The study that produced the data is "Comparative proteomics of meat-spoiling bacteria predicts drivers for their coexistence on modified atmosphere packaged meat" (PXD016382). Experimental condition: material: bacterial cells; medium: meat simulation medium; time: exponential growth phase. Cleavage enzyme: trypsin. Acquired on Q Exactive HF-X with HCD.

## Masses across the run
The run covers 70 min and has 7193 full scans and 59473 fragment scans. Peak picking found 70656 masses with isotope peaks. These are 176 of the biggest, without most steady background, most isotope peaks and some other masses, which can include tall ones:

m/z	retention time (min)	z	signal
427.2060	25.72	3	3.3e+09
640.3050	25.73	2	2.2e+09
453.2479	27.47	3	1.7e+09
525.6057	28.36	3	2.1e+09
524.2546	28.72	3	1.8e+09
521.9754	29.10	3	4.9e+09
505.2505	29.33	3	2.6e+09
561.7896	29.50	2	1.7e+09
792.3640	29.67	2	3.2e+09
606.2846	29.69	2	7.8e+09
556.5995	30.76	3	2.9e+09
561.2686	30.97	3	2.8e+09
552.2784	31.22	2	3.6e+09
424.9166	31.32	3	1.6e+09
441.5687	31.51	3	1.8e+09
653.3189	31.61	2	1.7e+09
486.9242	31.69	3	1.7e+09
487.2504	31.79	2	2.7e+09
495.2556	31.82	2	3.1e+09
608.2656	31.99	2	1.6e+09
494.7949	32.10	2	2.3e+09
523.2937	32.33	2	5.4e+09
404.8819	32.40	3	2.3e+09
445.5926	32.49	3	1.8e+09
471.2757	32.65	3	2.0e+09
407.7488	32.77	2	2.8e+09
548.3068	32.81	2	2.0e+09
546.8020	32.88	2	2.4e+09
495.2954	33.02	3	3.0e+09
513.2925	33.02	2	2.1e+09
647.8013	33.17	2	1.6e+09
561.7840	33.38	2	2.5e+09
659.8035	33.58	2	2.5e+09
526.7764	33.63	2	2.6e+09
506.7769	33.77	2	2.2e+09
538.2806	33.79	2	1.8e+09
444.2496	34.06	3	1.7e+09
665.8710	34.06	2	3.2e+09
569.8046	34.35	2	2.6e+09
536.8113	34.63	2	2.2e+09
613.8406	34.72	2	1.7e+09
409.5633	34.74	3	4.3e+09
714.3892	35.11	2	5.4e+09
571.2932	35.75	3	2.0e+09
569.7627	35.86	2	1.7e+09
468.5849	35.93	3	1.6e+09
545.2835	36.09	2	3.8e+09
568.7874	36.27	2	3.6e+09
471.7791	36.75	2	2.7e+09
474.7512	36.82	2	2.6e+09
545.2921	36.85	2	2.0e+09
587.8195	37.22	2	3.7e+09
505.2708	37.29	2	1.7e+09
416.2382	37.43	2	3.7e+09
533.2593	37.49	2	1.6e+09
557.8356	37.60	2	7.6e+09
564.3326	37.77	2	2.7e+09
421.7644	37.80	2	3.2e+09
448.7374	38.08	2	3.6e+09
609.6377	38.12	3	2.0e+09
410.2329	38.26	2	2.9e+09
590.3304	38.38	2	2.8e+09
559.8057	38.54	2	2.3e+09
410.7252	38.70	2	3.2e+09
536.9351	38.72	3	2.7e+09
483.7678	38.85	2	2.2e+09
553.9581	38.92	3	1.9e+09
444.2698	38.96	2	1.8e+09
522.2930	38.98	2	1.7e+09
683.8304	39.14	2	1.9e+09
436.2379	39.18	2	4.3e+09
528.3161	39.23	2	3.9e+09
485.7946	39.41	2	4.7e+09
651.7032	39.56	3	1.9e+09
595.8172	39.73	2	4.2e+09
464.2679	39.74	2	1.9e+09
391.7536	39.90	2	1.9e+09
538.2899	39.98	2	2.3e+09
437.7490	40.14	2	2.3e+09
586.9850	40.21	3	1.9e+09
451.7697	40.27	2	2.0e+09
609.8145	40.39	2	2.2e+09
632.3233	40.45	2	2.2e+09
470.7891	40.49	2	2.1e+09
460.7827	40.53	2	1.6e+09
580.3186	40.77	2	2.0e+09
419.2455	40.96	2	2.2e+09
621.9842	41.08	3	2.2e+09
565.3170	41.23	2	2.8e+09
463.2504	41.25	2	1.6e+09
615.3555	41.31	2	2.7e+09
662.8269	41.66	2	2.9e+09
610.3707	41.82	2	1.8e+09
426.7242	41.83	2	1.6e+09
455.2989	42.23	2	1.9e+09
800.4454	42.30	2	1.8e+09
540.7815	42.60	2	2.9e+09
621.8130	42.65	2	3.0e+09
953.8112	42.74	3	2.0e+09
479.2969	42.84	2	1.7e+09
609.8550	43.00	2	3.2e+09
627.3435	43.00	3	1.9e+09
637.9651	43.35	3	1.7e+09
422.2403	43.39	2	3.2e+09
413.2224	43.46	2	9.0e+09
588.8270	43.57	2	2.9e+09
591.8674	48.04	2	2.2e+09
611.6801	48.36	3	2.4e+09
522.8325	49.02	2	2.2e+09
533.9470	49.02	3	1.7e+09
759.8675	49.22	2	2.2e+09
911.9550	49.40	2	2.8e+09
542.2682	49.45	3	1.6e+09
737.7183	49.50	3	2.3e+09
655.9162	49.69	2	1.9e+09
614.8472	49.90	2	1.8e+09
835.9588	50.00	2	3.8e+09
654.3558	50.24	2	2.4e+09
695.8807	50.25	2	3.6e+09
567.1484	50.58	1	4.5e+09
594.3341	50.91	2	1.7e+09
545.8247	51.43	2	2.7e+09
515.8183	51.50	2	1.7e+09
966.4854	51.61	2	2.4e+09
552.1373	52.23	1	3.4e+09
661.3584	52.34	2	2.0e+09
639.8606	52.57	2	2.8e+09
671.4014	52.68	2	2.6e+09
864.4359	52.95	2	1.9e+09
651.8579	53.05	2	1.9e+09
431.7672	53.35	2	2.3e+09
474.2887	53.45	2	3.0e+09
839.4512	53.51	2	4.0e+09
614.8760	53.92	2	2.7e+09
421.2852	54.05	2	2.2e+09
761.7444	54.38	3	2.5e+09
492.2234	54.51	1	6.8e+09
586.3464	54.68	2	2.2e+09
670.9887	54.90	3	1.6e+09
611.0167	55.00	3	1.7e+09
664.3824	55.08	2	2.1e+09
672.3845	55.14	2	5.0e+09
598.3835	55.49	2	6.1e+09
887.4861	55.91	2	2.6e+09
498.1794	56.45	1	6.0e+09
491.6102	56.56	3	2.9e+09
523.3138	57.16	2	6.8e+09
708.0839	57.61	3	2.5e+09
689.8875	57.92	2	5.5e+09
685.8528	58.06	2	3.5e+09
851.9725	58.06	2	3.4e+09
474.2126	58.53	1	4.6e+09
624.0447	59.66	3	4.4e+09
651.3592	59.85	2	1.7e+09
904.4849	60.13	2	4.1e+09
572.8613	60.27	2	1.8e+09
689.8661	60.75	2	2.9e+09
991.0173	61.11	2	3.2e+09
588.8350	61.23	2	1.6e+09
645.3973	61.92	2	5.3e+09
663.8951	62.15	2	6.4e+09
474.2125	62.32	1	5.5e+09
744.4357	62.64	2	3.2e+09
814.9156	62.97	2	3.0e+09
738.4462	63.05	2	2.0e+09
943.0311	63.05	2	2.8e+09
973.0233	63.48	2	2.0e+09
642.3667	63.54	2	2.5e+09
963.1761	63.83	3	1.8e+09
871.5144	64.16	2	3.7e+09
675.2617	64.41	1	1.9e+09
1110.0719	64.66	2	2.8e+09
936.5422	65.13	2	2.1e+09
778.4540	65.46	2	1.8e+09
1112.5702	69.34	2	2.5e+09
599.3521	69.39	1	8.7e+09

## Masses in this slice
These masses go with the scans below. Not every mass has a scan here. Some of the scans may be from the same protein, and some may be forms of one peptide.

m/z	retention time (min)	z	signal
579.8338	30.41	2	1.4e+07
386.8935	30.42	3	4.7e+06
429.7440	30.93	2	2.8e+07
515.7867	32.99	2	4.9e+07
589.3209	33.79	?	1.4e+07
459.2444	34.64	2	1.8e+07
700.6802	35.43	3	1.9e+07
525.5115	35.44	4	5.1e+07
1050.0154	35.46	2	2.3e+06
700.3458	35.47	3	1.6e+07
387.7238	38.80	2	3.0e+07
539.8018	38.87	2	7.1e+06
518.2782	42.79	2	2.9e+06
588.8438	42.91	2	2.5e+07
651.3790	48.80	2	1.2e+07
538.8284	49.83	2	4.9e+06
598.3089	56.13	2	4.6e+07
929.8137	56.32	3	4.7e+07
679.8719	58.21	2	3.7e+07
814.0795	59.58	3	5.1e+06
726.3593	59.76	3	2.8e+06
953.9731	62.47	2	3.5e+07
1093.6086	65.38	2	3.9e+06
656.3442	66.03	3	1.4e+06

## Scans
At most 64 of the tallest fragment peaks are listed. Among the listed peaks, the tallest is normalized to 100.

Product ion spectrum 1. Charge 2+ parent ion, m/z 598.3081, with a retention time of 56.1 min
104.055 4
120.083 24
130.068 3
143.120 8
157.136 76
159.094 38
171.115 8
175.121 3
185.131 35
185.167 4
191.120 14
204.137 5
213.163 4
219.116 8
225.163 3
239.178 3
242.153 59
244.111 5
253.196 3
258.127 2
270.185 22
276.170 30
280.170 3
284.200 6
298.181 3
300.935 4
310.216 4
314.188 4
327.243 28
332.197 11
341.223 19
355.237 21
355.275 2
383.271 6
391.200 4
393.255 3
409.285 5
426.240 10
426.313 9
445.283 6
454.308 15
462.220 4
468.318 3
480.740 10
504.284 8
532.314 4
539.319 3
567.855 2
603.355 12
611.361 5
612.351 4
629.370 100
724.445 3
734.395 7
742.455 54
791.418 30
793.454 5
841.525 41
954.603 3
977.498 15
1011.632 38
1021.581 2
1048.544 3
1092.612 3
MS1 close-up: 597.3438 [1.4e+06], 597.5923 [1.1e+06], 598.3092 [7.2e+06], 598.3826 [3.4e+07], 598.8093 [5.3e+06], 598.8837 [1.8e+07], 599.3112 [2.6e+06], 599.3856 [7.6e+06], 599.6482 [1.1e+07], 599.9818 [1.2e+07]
Peak annotations:
m/z 159.094: W immonium
m/z 791.418: y7
m/z 276.170: y2
m/z 120.083: F immonium
m/z 977.498: y8
m/z 191.120: a2
m/z 603.355: y5
m/z 480.740: y8-NH3^2
m/z 504.284: y4
m/z 219.116: b2
m/z 734.395: y6
m/z 104.055: M immonium
m/z 462.220: b4
m/z 391.200: y3
m/z 175.121: y1
m/z 1048.544: y9
Interpretation: FAWGMVIDTR
Confidence in the match: 0.99
Alternative assignments: none found
Apparently also in the isolation window: AIGLVLPSLQGK [z=2] - b2 185.131, y2 204.137, b3 242.153, y3 332.197, b4 355.237, y4 445.283, b5 454.308, y5 532.314, y6 629.370, y7 742.455, y8 841.525, y10 1011.632

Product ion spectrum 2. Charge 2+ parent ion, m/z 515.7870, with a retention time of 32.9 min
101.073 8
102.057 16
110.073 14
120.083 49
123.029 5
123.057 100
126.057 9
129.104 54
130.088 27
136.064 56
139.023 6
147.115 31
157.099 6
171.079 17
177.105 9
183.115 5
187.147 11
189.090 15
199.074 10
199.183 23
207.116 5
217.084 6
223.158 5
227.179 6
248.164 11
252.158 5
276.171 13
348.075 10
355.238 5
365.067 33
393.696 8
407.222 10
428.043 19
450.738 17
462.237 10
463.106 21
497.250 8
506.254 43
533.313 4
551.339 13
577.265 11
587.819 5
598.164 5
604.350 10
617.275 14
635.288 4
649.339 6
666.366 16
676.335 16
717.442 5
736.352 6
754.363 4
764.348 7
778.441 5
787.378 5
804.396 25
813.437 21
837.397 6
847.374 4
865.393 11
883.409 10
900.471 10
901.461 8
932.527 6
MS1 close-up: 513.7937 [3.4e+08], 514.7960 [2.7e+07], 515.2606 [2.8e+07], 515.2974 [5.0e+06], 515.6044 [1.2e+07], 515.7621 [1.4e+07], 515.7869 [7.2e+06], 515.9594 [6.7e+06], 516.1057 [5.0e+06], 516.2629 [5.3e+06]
Peak annotations:
m/z 804.396: y7
m/z 199.183: a2
m/z 676.335: y6
m/z 102.057: E immonium
m/z 276.171: y2
m/z 577.265: y5
m/z 462.237: y4
m/z 393.696: y7-H2O^2
m/z 101.073: Q immonium
m/z 227.179: b2
m/z 355.238: b3
Interpretation: IIQVDGETR
Confidence in the match: 0.90
Alternative assignments: none found

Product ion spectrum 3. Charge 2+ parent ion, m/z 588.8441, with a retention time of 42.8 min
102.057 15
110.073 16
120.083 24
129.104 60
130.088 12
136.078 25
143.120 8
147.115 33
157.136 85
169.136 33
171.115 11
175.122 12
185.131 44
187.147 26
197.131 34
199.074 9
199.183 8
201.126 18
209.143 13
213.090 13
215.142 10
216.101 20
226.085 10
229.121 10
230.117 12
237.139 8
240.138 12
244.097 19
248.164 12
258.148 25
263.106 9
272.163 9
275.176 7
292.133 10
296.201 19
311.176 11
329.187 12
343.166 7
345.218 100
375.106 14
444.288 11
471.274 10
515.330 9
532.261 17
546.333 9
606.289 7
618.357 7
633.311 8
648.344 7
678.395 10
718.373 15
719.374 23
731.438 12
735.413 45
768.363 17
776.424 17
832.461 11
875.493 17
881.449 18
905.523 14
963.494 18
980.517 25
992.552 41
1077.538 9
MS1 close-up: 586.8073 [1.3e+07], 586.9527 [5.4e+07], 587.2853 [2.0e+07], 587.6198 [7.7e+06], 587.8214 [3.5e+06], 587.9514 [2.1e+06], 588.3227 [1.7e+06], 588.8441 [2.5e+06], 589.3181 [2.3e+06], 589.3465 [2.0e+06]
Peak annotations:
m/z 345.218: y3
m/z 157.136: a2
m/z 129.104: y1-H2O
m/z 735.413: y7
m/z 185.131: b2
m/z 992.552: y10
m/z 197.131: int(VP)
m/z 147.115: y1
m/z 169.136: int(VP-CO)
m/z 136.078: Y immonium
m/z 258.148: int(LSG)
m/z 201.126: int(LS)
m/z 905.523: y9
m/z 130.088: y1-NH3
m/z 329.187: b4
m/z 240.138: int(LSG-H2O)
m/z 248.164: y2
m/z 311.176: b4-H2O
m/z 832.461: b9
m/z 444.288: y4
m/z 171.115: int(GL)
m/z 678.395: y6
m/z 292.133: int(GYA)
m/z 272.163: b3
m/z 515.330: y5
m/z 143.120: int(GL-CO)
Interpretation: ALSGLGYAVPTK
Confidence in the match: 0.99
Alternative assignments: none found

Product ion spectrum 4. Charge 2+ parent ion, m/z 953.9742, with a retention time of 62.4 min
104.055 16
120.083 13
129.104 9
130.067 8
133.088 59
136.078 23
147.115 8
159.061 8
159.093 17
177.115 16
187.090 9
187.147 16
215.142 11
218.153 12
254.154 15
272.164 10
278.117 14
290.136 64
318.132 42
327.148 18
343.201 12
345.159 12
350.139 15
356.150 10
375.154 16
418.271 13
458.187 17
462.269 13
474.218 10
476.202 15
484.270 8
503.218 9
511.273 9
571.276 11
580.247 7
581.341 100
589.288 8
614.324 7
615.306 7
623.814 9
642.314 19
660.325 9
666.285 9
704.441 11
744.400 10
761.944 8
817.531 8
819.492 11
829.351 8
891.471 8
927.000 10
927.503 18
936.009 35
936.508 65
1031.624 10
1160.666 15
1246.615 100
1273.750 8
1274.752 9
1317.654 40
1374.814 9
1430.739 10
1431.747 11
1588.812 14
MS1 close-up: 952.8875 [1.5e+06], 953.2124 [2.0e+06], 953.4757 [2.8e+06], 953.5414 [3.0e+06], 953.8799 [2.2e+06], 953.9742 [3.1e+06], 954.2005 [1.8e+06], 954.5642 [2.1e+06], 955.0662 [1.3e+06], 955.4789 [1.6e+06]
Peak annotations:
m/z 1246.615: y10
m/z 581.341: y5
m/z 290.136: a2
m/z 318.132: b2
m/z 1317.654: y11
m/z 136.078: Y immonium
m/z 642.314: b6-H2O
m/z 327.148: int(WGT-H2O)
m/z 159.093: W immonium
m/z 458.187: b4-H2O
m/z 375.154: b3
m/z 104.055: M immonium
m/z 187.147: int(TL-CO)
m/z 476.202: b4
m/z 254.154: int(GTL-H2O)
m/z 1588.812: y14
m/z 418.271: y4
m/z 120.083: F immonium
m/z 218.153: y2
m/z 345.159: int(WGT)
m/z 343.201: int(GTLA)
m/z 1431.747: y12 iso1
m/z 215.142: int(TL)
m/z 571.276: b5-H2O
m/z 1430.739: y12
m/z 272.164: int(GTL)
m/z 356.150: int(PEE)
m/z 744.400: y6
m/z 666.285: int(PEEFY)
m/z 660.325: b6
m/z 503.218: int(PEEF)
m/z 129.104: y1-H2O
m/z 623.814: y10^2
m/z 147.115: y1
m/z 891.471: y7
m/z 829.351: int(PEEFYY)
m/z 589.288: b5
Interpretation: MWGTLAPEEFYYSIAK picked at isotope +1
Confidence in the match: 0.99
Alternative assignments: none found

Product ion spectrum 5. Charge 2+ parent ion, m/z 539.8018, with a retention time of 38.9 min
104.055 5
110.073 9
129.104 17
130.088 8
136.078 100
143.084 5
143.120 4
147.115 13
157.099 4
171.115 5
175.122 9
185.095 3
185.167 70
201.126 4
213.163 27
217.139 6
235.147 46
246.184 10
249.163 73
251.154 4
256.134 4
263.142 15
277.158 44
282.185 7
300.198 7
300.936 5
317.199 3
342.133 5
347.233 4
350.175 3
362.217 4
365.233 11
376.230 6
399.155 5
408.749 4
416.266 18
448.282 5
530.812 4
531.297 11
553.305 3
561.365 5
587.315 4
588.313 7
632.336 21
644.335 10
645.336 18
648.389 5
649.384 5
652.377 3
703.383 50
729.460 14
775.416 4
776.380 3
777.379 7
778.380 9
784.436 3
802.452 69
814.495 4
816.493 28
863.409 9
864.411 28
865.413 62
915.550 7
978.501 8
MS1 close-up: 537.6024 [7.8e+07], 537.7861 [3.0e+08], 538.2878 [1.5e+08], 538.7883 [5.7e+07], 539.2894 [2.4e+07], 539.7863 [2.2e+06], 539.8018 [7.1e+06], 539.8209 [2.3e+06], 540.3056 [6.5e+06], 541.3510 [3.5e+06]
Peak annotations:
m/z 136.078: Y immonium
m/z 249.163: a2
m/z 185.167: int(LV-CO)
m/z 802.452: y8
m/z 703.383: y7
m/z 277.158: b2
m/z 213.163: int(LV)
m/z 632.336: y6
m/z 645.336: b6-H2O
m/z 416.266: y4
m/z 531.297: y5
m/z 175.122: y1
m/z 915.550: y9
m/z 376.230: b3
m/z 171.115: int(VA)
m/z 143.084: int(AA)
m/z 143.120: int(VA-CO)
m/z 317.199: y3
m/z 784.436: y8-H2O
Interpretation: YLVATDVAAR
Confidence in the match: 0.90
Alternative assignments: none found
Apparently also in the isolation window: YVSPALTTVK [z=2] - y1 147.115, y2 246.184, b2 263.142, y3 347.233, b3 350.175, y4 448.282, y5 561.365, y7 729.460, y8 816.493

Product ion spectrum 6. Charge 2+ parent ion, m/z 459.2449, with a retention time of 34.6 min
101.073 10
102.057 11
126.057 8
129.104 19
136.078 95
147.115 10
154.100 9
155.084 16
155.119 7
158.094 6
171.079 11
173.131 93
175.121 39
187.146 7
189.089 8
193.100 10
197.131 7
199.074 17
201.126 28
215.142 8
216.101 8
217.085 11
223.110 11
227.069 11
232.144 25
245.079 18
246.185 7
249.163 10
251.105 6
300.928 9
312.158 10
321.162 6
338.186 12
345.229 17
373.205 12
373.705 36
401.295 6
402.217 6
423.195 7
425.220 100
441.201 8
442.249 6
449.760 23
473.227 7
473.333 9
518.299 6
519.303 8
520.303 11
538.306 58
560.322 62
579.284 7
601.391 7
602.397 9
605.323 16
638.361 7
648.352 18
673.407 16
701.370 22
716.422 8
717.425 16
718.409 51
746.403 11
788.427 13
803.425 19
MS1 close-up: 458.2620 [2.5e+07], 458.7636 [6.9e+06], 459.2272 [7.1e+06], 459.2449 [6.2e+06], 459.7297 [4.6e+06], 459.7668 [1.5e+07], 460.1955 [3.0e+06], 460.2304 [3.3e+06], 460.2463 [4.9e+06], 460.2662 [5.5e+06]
Peak annotations:
m/z 560.322: y5
m/z 175.121: y1
m/z 232.144: y2
m/z 245.079: b2
m/z 345.229: y3
m/z 673.407: y6
m/z 227.069: b2-H2O
m/z 102.057: a1
m/z 217.085: a2
m/z 441.201: b4-H2O
m/z 442.249: y4-NH3
m/z 158.094: y1-NH3
Interpretation: EDITNIGR
Confidence in the match: 0.95
Alternative assignments: none found

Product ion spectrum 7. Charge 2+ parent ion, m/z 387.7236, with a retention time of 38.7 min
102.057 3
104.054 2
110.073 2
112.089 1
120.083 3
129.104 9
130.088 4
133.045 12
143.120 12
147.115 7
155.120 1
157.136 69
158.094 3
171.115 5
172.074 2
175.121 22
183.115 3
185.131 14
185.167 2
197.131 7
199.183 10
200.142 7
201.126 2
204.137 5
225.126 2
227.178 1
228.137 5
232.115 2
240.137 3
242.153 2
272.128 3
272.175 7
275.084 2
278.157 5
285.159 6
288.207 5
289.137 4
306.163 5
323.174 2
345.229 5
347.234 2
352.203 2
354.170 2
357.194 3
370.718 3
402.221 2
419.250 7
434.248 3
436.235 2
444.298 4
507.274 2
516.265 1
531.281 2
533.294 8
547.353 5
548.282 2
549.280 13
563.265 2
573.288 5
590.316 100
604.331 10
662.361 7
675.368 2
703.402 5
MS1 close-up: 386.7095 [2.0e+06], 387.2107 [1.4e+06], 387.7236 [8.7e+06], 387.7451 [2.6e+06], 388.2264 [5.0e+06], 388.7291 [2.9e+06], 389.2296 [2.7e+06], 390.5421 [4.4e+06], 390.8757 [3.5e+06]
Peak annotations:
m/z 590.316: y5
m/z 157.136: a2
m/z 175.121: y1
m/z 185.131: b2
m/z 143.120: int(LG-CO)
m/z 533.294: y4
m/z 200.142: int(NL-CO)
m/z 419.250: y3
m/z 285.159: int(LGN)
m/z 306.163: y2
m/z 703.402: y6
m/z 573.288: y5-NH3
m/z 228.137: int(NL)
m/z 171.115: int(LG)
m/z 289.137: y2-NH3
m/z 158.094: y1-NH3
m/z 172.074: int(GN)
m/z 402.221: y3-NH3
m/z 242.153: b3
m/z 104.054: M immonium
m/z 352.203: y6^2
m/z 112.089: R-NH3 immonium
m/z 516.265: y4-NH3
Interpretation: ALGNLMR
Confidence in the match: 0.99
Alternative assignments: none found

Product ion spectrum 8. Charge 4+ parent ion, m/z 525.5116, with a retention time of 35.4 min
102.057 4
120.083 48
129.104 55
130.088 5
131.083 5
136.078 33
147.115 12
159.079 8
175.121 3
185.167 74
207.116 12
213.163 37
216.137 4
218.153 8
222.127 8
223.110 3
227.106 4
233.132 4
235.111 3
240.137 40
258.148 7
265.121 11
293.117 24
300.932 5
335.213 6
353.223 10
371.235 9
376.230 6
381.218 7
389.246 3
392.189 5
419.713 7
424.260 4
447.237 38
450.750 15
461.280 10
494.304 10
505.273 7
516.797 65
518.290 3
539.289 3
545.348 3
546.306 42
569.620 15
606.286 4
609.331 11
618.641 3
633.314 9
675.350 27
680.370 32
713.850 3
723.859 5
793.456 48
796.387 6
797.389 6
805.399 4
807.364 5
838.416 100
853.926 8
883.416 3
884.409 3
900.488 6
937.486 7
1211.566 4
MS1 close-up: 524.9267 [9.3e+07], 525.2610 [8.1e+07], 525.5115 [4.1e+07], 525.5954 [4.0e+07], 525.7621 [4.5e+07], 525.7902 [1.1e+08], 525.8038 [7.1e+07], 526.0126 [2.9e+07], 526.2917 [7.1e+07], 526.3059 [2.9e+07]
Peak annotations:
m/z 120.083: F immonium
m/z 136.078: Y immonium
m/z 450.750: y7^2
m/z 569.620: y14^3
m/z 159.079: b2
m/z 853.926: y14^2
m/z 900.488: y7
m/z 796.387: y13-H2O^2
m/z 131.083: a2
m/z 723.859: y12^2
m/z 805.399: y13^2
m/z 102.057: E immonium
m/z 618.641: y15^3
m/z 175.121: y1
m/z 545.348: y4
Interpretation: TGSFPYTDKSDPEEIKER
Confidence in the match: 0.90
Alternative assignments: none found
Apparently also in the isolation window: EKLADLYAK [z=2] - y1 147.115, y2 218.153, b2 258.148, b3 371.235, y3 381.218, y4 494.304, y5 609.331, y6 680.370, y7 793.456

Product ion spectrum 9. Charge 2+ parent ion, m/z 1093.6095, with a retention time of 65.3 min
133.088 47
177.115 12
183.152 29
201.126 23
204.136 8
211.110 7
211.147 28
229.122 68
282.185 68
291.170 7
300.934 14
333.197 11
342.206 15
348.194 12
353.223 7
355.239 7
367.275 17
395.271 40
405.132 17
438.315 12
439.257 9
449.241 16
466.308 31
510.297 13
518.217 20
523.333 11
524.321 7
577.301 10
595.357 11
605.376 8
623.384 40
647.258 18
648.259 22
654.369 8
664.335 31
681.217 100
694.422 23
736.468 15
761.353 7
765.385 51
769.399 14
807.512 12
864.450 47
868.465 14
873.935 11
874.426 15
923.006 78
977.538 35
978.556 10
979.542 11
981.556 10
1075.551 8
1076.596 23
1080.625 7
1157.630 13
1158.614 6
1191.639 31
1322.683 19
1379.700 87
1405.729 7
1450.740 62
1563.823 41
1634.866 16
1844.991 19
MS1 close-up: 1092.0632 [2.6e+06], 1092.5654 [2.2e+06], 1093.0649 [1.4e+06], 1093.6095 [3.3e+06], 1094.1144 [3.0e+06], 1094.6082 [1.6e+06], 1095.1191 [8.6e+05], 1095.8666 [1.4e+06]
Peak annotations:
m/z 1379.700: y14
m/z 923.006: y19^2
m/z 229.122: b2
m/z 282.185: int(PLA)
m/z 1450.740: y15
m/z 765.385: y8
m/z 864.450: y9
m/z 1563.823: y16
m/z 623.384: b6
m/z 395.271: int(IPLA)
m/z 977.538: y10
m/z 466.308: int(PLALA)
m/z 664.335: y7
m/z 1191.639: y12
m/z 183.152: int(IP-CO)
m/z 211.147: int(IP)
m/z 1076.596: y11
m/z 201.126: a2
m/z 1322.683: y13
m/z 1844.991: y19
m/z 1634.866: y17
m/z 449.241: y5
m/z 736.468: b7
m/z 342.206: b3
m/z 807.512: b8
m/z 348.194: y4
m/z 979.542: y20^2
m/z 523.333: int(PLALAG)
m/z 577.301: y6
m/z 439.257: b4
m/z 605.376: b6-H2O
m/z 204.136: y2
m/z 211.110: b2-H2O
m/z 291.170: y3
Interpretation: EVIPLALAGMDVIVTSQTGSGK
Confidence in the match: 0.99
Alternative assignments: none found

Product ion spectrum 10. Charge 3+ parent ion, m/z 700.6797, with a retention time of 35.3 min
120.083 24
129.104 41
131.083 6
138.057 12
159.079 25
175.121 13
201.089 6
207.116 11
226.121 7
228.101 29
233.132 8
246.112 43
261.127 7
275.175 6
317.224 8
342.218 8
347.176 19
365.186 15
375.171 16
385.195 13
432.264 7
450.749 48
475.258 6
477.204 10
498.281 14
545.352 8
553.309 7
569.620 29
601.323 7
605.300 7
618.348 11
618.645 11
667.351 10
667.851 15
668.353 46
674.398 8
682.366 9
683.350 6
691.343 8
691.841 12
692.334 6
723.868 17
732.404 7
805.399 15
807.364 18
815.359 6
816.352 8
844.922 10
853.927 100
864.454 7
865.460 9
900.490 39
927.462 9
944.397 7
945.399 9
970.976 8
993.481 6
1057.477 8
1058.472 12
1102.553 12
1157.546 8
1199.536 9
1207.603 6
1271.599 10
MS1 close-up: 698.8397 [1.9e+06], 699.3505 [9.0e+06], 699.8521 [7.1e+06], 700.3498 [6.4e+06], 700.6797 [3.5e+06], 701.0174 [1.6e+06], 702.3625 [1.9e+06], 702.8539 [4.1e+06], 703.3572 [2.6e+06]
Peak annotations:
m/z 853.927: y14^2
m/z 450.749: y7^2
m/z 246.112: b3
m/z 900.490: y7
m/z 228.101: b3-H2O
m/z 159.079: b2
m/z 120.083: F immonium
m/z 723.868: y12^2
m/z 375.171: b4-H2O
m/z 805.399: y13^2
m/z 175.121: y1
m/z 1102.553: y9
m/z 618.645: y15^3
m/z 477.204: int(PYTD)
m/z 844.922: y14-H2O^2
m/z 927.462: y15^2
m/z 1199.536: b11
m/z 674.398: y5
m/z 233.132: int(PY-CO)
m/z 970.976: y16^2
m/z 545.352: y4
m/z 261.127: int(PY)
m/z 432.264: y3
m/z 605.300: int(PYTDK)
m/z 131.083: a2
m/z 692.334: int(PYTDKS)
Interpretation: TGSFPYTDKSDPEEIKER picked at isotope +1
Confidence in the match: 0.99
Alternative assignments: none found

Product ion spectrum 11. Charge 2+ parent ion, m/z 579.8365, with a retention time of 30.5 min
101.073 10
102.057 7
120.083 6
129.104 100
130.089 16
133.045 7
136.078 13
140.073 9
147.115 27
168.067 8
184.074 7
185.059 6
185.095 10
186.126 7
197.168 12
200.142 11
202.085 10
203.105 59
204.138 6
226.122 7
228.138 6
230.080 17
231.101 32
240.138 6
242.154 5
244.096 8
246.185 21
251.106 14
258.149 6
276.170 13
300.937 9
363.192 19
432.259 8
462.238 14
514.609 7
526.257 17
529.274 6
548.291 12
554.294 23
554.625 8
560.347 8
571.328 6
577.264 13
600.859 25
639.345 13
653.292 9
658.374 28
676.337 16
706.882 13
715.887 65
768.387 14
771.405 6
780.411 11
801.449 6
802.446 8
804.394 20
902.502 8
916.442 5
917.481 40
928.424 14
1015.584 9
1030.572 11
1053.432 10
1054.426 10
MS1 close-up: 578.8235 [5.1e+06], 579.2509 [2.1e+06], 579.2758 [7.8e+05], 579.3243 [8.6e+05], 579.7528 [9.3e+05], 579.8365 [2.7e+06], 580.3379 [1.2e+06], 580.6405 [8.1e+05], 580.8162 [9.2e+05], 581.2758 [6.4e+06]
Relative to scan 2, the neutral mass is about 128.10 Da heavier. Shared peaks include scan 2's y2, y4, y5, y6 and y7.
Peak annotations:
m/z 917.481: y8
m/z 804.394: y7
m/z 676.337: y6
m/z 462.238: y4
m/z 276.170: y2
m/z 577.264: y5
m/z 1030.572: y9
m/z 101.073: Q immonium
m/z 102.057: E immonium
m/z 571.328: prec-NH3^2
Interpretation: KIIQVDGETR
Confidence in the match: 0.90
Alternative assignments: none found

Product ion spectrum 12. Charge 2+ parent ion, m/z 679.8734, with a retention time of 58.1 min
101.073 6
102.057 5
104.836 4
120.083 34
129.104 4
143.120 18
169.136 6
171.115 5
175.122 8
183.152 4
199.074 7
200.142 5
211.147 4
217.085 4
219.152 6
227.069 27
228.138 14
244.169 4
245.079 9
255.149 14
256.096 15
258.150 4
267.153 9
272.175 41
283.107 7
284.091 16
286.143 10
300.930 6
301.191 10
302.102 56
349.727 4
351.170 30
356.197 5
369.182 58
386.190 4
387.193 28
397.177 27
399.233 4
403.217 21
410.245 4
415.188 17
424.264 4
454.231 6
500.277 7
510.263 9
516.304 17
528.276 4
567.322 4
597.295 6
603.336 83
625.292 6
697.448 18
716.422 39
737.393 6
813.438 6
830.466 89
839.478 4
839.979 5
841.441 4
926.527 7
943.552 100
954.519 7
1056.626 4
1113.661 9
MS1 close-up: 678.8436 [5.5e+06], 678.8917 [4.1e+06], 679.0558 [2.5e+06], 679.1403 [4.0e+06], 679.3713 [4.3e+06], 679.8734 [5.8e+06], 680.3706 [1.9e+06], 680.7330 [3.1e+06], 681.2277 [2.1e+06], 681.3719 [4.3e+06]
Peak annotations:
m/z 943.552: y8
m/z 830.466: y7
m/z 603.336: y5
m/z 302.102: b3
m/z 272.175: y2
m/z 716.422: y6
m/z 387.193: a4
m/z 227.069: b2-H2O
m/z 397.177: b4-H2O
m/z 403.217: y3
m/z 143.120: int(GI-CO)
m/z 516.304: y4
m/z 415.188: b4
m/z 284.091: b3-H2O
m/z 228.138: int(LN)
m/z 255.149: y2-NH3
m/z 286.143: int(DGI)
m/z 510.263: b5-H2O
m/z 1113.661: y10
m/z 245.079: b2
m/z 175.122: y1
m/z 926.527: y8-NH3
m/z 500.277: a5
m/z 813.438: y7-NH3
m/z 737.393: b7-H2O
m/z 625.292: b6-NH3
m/z 200.142: int(LN-CO)
m/z 102.057: a1
m/z 171.115: int(GI)
m/z 217.085: a2
m/z 386.190: y3-NH3
m/z 528.276: b5
Interpretation: EDGILNISLMPR picked at isotope +1
Confidence in the match: 0.99
Alternative assignments: none found

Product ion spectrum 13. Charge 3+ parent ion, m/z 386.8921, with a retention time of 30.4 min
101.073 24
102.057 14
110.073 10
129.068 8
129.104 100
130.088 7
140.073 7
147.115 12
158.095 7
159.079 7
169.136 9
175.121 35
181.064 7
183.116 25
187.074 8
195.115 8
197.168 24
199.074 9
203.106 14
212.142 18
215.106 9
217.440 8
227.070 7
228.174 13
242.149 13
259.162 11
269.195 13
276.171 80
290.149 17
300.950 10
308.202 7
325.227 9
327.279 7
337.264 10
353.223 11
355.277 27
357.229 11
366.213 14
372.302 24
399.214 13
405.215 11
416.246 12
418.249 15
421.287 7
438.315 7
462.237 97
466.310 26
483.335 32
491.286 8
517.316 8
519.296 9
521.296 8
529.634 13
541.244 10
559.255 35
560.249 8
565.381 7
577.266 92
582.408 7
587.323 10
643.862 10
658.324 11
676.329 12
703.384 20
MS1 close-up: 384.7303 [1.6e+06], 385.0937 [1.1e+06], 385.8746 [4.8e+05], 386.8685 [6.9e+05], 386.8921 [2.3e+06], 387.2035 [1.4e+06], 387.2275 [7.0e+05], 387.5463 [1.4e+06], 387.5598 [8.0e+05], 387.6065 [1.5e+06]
The same neutral mass as scan 11, at another charge and at about the same time. Recurring here: scan 11's y2, y4, y5 and y6.
Peak annotations:
m/z 462.237: y4
m/z 577.266: y5
m/z 276.171: y2
m/z 559.255: y5-H2O
m/z 175.121: y1
m/z 483.335: b4
m/z 355.277: b3
m/z 466.310: b4-NH3
m/z 101.073: Q immonium
m/z 102.057: E immonium
m/z 676.329: y6
m/z 658.324: y6-H2O
m/z 405.215: y3
m/z 337.264: b3-H2O
m/z 169.136: b3-H2O^2
m/z 215.106: int(VD)
m/z 187.074: int(GE)
m/z 582.408: b5
m/z 159.079: int(GE-CO)
m/z 565.381: b5-NH3
m/z 327.279: a3
m/z 158.095: y1-NH3
Interpretation: KIIQVDGETR
Confidence in the match: 0.99
Alternative assignments: none found

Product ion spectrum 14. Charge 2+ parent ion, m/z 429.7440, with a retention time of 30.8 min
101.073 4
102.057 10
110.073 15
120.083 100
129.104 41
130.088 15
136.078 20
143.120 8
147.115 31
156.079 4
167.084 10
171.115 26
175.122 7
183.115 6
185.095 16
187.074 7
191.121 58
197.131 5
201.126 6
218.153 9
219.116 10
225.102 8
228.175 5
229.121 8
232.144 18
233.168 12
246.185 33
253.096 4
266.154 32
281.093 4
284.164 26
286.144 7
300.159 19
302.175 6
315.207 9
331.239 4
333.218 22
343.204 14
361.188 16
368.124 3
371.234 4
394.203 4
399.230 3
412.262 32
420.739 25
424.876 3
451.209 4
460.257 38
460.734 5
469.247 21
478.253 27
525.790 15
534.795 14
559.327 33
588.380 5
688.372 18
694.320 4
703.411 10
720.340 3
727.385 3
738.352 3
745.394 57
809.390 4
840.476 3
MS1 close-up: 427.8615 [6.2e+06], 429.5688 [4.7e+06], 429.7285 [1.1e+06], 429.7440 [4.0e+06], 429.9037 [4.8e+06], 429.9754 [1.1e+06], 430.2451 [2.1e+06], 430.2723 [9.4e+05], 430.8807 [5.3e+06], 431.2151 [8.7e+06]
Peak annotations:
m/z 745.394: y7
m/z 460.257: y4
m/z 559.327: y5
m/z 171.115: b2
m/z 420.739: prec-H2O^2
m/z 300.159: b3
m/z 232.144: y2
m/z 688.372: y6
m/z 361.188: y3
m/z 102.057: E immonium
m/z 143.120: a2
m/z 286.144: int(GEV)
m/z 175.122: y1
m/z 371.234: a4
m/z 399.230: b4
m/z 727.385: y7-H2O
Interpretation: LGEVVEGR
Confidence in the match: 0.99
Alternative assignments: none found

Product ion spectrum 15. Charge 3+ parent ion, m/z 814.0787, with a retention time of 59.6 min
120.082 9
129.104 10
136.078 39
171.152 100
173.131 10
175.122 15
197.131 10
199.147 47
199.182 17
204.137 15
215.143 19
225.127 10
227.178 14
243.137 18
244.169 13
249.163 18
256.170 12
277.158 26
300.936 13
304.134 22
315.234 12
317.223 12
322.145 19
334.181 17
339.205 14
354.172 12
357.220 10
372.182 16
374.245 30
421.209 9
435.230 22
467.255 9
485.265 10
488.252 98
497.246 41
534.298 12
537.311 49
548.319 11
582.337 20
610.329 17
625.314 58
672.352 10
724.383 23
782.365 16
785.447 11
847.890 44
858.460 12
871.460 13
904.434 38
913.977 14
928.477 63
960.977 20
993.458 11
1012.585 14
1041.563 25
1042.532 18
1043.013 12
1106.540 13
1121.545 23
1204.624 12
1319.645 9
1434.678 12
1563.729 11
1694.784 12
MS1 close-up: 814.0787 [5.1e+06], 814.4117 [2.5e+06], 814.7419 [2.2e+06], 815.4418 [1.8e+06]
Peak annotations:
m/z 171.152: a2
m/z 488.252: y4
m/z 928.477: y8
m/z 625.314: y5
m/z 199.147: b2
m/z 847.890: y14^2
m/z 136.078: Y immonium
m/z 904.434: y15^2
m/z 277.158: int(YL)
m/z 1041.563: y9
m/z 1121.545: y19^2
m/z 724.383: y6
m/z 304.134: int(GTY-H2O)
m/z 435.230: int(GTYL)
m/z 960.977: y16^2
m/z 322.145: int(GTY)
m/z 249.163: int(YL-CO)
m/z 199.182: int(LI-CO)
m/z 334.181: int(YLG)
m/z 782.365: y13^2
m/z 175.122: y1
m/z 227.178: int(LI)
m/z 339.205: b4-H2O
m/z 871.460: y7
m/z 1694.784: y14
m/z 256.170: b3
m/z 1204.624: y10
m/z 1434.678: y12
m/z 1563.729: y13
m/z 357.220: b4
m/z 120.082: F immonium
m/z 1319.645: y11
Interpretation: VVGTYLIMEDDYLGFVHPSER
Confidence in the match: 0.99
Alternative assignments: none found

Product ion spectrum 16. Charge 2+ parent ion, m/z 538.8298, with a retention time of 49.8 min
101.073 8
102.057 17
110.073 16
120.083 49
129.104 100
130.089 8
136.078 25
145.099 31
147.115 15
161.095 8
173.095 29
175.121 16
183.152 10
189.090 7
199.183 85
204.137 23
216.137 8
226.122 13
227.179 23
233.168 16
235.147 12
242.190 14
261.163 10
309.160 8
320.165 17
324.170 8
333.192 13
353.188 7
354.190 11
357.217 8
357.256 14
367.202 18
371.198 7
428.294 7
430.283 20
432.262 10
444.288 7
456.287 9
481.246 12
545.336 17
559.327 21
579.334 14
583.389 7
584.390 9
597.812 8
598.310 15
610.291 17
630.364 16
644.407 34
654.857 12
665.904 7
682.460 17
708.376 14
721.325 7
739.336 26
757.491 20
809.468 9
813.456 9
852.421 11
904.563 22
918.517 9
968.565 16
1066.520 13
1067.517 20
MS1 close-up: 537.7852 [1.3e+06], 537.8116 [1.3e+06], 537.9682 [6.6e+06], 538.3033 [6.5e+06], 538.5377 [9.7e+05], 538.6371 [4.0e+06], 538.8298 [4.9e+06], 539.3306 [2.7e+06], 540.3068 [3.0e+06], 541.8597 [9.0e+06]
Peak annotations:
m/z 129.104: y1-H2O
m/z 120.083: F immonium
m/z 644.407: y6
m/z 145.099: a2
m/z 173.095: b2
m/z 904.563: y8
m/z 757.491: y7
m/z 320.165: b3
m/z 545.336: y5
m/z 147.115: y1
m/z 242.190: y2-H2O
m/z 357.256: y3
m/z 130.089: y1-NH3
m/z 444.288: y4
Interpretation: TAFLVTSPIK
Confidence in the match: 0.99
Alternative assignments: none found

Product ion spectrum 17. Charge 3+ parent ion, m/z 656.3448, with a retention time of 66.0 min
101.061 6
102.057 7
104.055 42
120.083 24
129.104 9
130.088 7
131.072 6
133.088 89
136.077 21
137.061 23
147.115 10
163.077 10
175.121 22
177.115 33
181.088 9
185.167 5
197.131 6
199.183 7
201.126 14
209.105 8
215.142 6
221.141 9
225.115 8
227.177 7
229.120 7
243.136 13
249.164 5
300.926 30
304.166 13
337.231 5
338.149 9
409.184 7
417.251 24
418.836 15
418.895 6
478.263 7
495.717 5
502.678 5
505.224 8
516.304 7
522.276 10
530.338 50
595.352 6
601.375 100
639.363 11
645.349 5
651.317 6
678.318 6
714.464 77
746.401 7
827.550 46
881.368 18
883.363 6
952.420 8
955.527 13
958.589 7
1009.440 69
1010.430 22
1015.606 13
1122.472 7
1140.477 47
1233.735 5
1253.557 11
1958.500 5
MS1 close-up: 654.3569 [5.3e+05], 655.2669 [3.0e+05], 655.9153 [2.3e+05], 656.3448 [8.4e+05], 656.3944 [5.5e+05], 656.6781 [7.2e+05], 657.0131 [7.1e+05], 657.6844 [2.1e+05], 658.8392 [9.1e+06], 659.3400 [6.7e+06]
Peak annotations:
m/z 601.375: y5
m/z 714.464: y6
m/z 1009.440: b10
m/z 530.338: y4
m/z 1140.477: b11
m/z 827.550: y7
m/z 104.055: M immonium
m/z 417.251: y3
m/z 175.121: y1
m/z 881.368: b8
m/z 304.166: y2
m/z 243.136: int(IE)
m/z 1015.606: y9
m/z 1253.557: b12
m/z 522.276: b5
m/z 338.149: b3
m/z 952.420: b9
m/z 209.105: b2
m/z 505.224: b10^2
m/z 102.057: E immonium
m/z 199.183: int(LL-CO)
m/z 958.589: y8
m/z 227.177: int(LL)
m/z 409.184: b4
m/z 1122.472: b11-H2O
m/z 215.142: int(IE-CO)
m/z 651.317: b6
Interpretation: AHEAIEDDAGMLLAILER
Confidence in the match: 0.99
Alternative assignments: none found

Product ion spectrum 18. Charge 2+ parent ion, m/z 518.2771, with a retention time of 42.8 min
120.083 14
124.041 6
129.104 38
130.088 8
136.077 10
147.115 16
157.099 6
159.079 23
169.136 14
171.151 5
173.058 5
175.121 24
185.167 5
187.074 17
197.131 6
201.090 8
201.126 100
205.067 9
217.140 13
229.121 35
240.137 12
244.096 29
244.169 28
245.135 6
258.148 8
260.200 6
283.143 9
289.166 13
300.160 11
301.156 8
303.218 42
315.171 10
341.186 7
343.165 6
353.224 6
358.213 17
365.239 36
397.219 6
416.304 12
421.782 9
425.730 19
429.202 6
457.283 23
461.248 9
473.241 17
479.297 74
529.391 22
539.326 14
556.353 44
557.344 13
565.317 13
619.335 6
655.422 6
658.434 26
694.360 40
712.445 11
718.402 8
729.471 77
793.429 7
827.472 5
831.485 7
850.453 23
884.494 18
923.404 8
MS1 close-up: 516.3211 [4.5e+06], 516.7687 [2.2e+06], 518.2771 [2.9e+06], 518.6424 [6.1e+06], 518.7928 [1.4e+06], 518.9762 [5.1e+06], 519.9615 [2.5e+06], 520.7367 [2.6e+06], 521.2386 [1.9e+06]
Peak annotations:
m/z 175.121: y1
m/z 205.067: b2
m/z 718.402: y6
m/z 831.485: y7
m/z 353.224: b4-CH4SO
m/z 619.335: y5
Interpretation: GM[Oxidation]IVLEAMR
Confidence in the match: 0.70
Alternative assignments: IMGEFVNPK picked at isotope +1 (0.10)
Another sequence also explains some of the peaks.

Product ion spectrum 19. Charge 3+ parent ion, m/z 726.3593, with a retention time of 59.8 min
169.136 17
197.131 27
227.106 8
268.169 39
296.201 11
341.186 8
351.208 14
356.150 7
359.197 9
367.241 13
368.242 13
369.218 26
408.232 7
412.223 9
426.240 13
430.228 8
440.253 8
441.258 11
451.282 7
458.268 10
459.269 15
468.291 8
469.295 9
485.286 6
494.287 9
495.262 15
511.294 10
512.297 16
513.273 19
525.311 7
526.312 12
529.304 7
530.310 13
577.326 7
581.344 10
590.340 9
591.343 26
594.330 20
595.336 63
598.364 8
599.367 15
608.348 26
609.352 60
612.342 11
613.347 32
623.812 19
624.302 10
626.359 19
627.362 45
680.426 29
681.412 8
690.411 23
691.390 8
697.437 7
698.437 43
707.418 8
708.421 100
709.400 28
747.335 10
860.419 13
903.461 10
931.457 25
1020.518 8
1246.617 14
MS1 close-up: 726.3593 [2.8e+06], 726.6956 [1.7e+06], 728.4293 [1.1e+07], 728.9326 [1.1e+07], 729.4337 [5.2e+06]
Peak annotations:
m/z 931.457: b8
m/z 623.812: y10^2
m/z 1246.617: y10
m/z 860.419: b7
m/z 747.335: b6
m/z 903.461: a8
m/z 1020.518: y8
Interpretation: DRMWGTLAPEEFYYSIAK
Confidence in the match: 0.60
Alternative assignments: none found

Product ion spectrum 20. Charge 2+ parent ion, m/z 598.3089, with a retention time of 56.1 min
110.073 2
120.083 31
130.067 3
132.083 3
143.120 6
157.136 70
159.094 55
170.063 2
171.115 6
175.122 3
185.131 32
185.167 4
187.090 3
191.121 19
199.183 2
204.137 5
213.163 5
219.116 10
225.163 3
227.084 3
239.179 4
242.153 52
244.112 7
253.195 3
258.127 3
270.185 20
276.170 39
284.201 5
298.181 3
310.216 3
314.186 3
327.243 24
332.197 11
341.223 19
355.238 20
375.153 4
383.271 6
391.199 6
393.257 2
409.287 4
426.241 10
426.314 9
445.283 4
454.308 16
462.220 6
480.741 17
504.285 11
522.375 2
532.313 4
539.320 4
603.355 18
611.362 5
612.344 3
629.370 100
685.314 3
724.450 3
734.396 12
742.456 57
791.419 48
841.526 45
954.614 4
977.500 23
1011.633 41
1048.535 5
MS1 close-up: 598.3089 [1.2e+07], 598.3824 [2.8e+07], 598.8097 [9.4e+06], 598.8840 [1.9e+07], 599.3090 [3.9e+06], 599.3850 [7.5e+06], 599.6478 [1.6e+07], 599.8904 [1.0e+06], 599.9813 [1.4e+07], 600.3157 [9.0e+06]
The same precursor as scan 1 and at about the same time. Recurring here: that scan's y2, y3, y4, y5, y6, y7, y8 and y9.
Peak annotations:
m/z 159.094: W immonium
m/z 791.419: y7
m/z 276.170: y2
m/z 120.083: F immonium
m/z 977.500: y8
m/z 191.121: a2
m/z 603.355: y5
m/z 480.741: y8-NH3^2
m/z 734.396: y6
m/z 504.285: y4
m/z 219.116: b2
m/z 391.199: y3
m/z 462.220: b4
m/z 1048.535: y9
m/z 375.153: int(WGM)
m/z 175.122: y1
Interpretation: FAWGMVIDTR
Confidence in the match: 0.99
Alternative assignments: none found
Apparently also in the isolation window: AIGLVLPSLQGK [z=2] - b2 185.131, y2 204.137, b3 242.153, y3 332.197, b4 355.238, y4 445.283, b5 454.308, y5 532.313, y6 629.370, y7 742.456, y8 841.526, y9 954.614, y10 1011.633

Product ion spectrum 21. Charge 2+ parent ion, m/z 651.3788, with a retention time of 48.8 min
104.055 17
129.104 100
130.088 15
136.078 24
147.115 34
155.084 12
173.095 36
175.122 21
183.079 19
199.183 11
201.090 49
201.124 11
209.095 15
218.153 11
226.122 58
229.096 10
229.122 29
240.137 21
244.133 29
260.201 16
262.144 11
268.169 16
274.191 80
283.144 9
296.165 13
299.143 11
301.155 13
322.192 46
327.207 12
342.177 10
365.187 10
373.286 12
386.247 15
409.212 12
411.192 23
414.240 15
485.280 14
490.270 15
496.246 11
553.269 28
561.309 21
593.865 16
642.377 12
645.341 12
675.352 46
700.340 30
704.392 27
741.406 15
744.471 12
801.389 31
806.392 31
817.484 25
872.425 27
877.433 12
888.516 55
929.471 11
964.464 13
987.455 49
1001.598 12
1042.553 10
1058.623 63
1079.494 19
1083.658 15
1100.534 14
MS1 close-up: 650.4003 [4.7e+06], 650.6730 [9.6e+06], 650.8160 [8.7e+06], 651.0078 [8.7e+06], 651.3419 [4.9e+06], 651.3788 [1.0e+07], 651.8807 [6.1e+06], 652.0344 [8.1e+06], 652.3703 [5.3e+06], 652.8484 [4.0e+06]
Peak annotations:
m/z 129.104: y1-H2O
m/z 1058.623: y10
m/z 226.122: b2-H2O
m/z 888.516: y8
m/z 147.115: y1
m/z 244.133: b2
m/z 704.392: y6
m/z 817.484: y7
m/z 260.201: y2
m/z 593.865: y11^2
m/z 414.240: b4
m/z 130.088: y1-NH3
m/z 386.247: a4
m/z 485.280: b5
m/z 301.155: b3
m/z 642.377: prec-H2O^2
m/z 1001.598: y9
m/z 373.286: y3
m/z 929.471: b9
m/z 1042.553: b10
m/z 283.144: b3-H2O
Interpretation: DKGLALSEDILK
Confidence in the match: 0.99
Alternative assignments: none found
Apparently also in the isolation window: QKYPQLLDSAMNATDVR [z=3] - y1 175.122, y2 274.191, y4 490.270, y5 561.309, b5 645.341, y6 675.352, y7 806.392, y8 877.433, y9 964.464, y10 1079.494

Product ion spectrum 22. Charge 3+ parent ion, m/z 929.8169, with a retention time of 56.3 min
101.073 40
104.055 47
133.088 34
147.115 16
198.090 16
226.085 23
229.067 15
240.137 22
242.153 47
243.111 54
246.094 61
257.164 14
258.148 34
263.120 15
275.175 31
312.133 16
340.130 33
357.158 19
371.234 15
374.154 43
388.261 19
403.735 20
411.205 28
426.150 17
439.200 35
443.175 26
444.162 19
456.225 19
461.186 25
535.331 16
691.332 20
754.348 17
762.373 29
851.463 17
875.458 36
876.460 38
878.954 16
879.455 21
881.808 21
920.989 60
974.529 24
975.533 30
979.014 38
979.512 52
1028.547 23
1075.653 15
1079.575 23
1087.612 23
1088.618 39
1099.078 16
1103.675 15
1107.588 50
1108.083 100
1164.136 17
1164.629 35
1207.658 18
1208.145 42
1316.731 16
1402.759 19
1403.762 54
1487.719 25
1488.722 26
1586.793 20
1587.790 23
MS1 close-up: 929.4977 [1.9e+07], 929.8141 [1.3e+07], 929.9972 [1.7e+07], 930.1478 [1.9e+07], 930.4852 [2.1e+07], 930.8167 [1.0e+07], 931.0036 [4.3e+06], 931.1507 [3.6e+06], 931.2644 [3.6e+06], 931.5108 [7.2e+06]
Peak annotations:
m/z 1108.083: y20^2 iso1
m/z 246.094: b2
m/z 979.512: y17^2 iso1
m/z 1107.588: y20^2
m/z 104.055: M immonium
m/z 374.154: b3
m/z 101.073: Q immonium
m/z 979.014: y17^2
m/z 1164.629: y21^2 iso1
m/z 258.148: y2-NH3
m/z 275.175: y2
m/z 443.175: b4-H2O
m/z 1488.722: y12 iso1
m/z 461.186: b4
m/z 1487.719: y12
m/z 1028.547: y8
m/z 1587.790: y13 iso1
m/z 879.455: y15^2 iso1
m/z 1586.793: y13
m/z 444.162: b4-NH3
m/z 388.261: y3
m/z 1164.136: y21^2
m/z 535.331: y4
m/z 1099.078: y20-NH3^2
m/z 878.954: y15^2
m/z 147.115: y1
m/z 229.067: b2-NH3
m/z 371.234: y3-NH3
m/z 257.164: y2-H2O
Interpretation: MNQSLGTVVTGIVTDENDKSYFIQK
Confidence in the match: 0.99
Alternative assignments: none found

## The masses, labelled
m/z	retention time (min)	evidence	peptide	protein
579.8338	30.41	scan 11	KIIQVDGETR	DNA-binding protein (A0A7Z8CXD5)
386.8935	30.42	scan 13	KIIQVDGETR	DNA-binding protein (A0A7Z8CXD5)
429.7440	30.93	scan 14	LGEVVEGR	DNA-binding protein (A0A7Z8CXD5)
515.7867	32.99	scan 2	IIQVDGETR	DNA-binding protein (A0A7Z8CXD5)
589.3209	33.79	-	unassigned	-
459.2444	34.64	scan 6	EDITNIGR	dbpA
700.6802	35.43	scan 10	TGSFPYTDKSDPEEIKER picked at isotope +1	DNA-binding protein (A0A7Z8CXD5)
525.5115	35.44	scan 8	TGSFPYTDKSDPEEIKER	DNA-binding protein (A0A7Z8CXD5)
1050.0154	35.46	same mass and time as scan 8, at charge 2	TGSFPYTDKSDPEEIKER	DNA-binding protein (A0A7Z8CXD5)
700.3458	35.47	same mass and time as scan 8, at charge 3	TGSFPYTDKSDPEEIKER	DNA-binding protein (A0A7Z8CXD5)
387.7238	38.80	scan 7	ALGNLMR	DNA-binding protein (A0A7Z8CXD5)
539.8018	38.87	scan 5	YLVATDVAAR	dbpA
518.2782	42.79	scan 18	GM[Oxidation]IVLEAMR (uncertain)	dbpA, if the peptide is right
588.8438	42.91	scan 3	ALSGLGYAVPTK	dbpA
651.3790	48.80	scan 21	DKGLALSEDILK	dbpA
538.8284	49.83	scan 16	TAFLVTSPIK	PTS transporter subunit EIIC (A0AAW8RDA0)
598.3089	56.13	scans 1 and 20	FAWGMVIDTR	DNA-binding protein (A0A7Z8CXD5)
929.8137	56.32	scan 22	MNQSLGTVVTGIVTDENDKSYFIQK	DNA-binding protein (A0A7Z8CXD5)
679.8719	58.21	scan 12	EDGILNISLMPR picked at isotope +1	DNA-binding protein (A0A7Z8CXD5)
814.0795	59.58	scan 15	VVGTYLIMEDDYLGFVHPSER	DNA-binding protein (A0A7Z8CXD5)
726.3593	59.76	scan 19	DRMWGTLAPEEFYYSIAK (uncertain)	DNA-binding protein (A0A7Z8CXD5), if the peptide is right
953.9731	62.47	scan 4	MWGTLAPEEFYYSIAK picked at isotope +1	DNA-binding protein (A0A7Z8CXD5)
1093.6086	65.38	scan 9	EVIPLALAGMDVIVTSQTGSGK	dbpA
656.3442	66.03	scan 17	AHEAIEDDAGMLLAILER	DNA-binding protein (A0A7Z8CXD5)

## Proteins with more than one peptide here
- Scans 1, 2, 4, 7, 8, 10, 11, 12, 13, 14, 15, 17, 20 and 22: 11 peptides of DNA-binding protein (CKN69_10545, A0A7Z8CXD5). These scans cover residues 1-25, 72-81, 130-145, 167-187, 193-200, 206-235, 238-255, 266-272 and 275-284 of its 295 residues. Scan 19 may belong here too.
- Scans 3, 5, 6, 9 and 21: 5 peptides of ATP-dependent RNA helicase DbpA (dbpA, A0A7Z8D2P5). These scans cover residues 18-29, 33-54, 90-97, 297-306 and 398-409 of its 483 residues. Scan 18 may belong here too.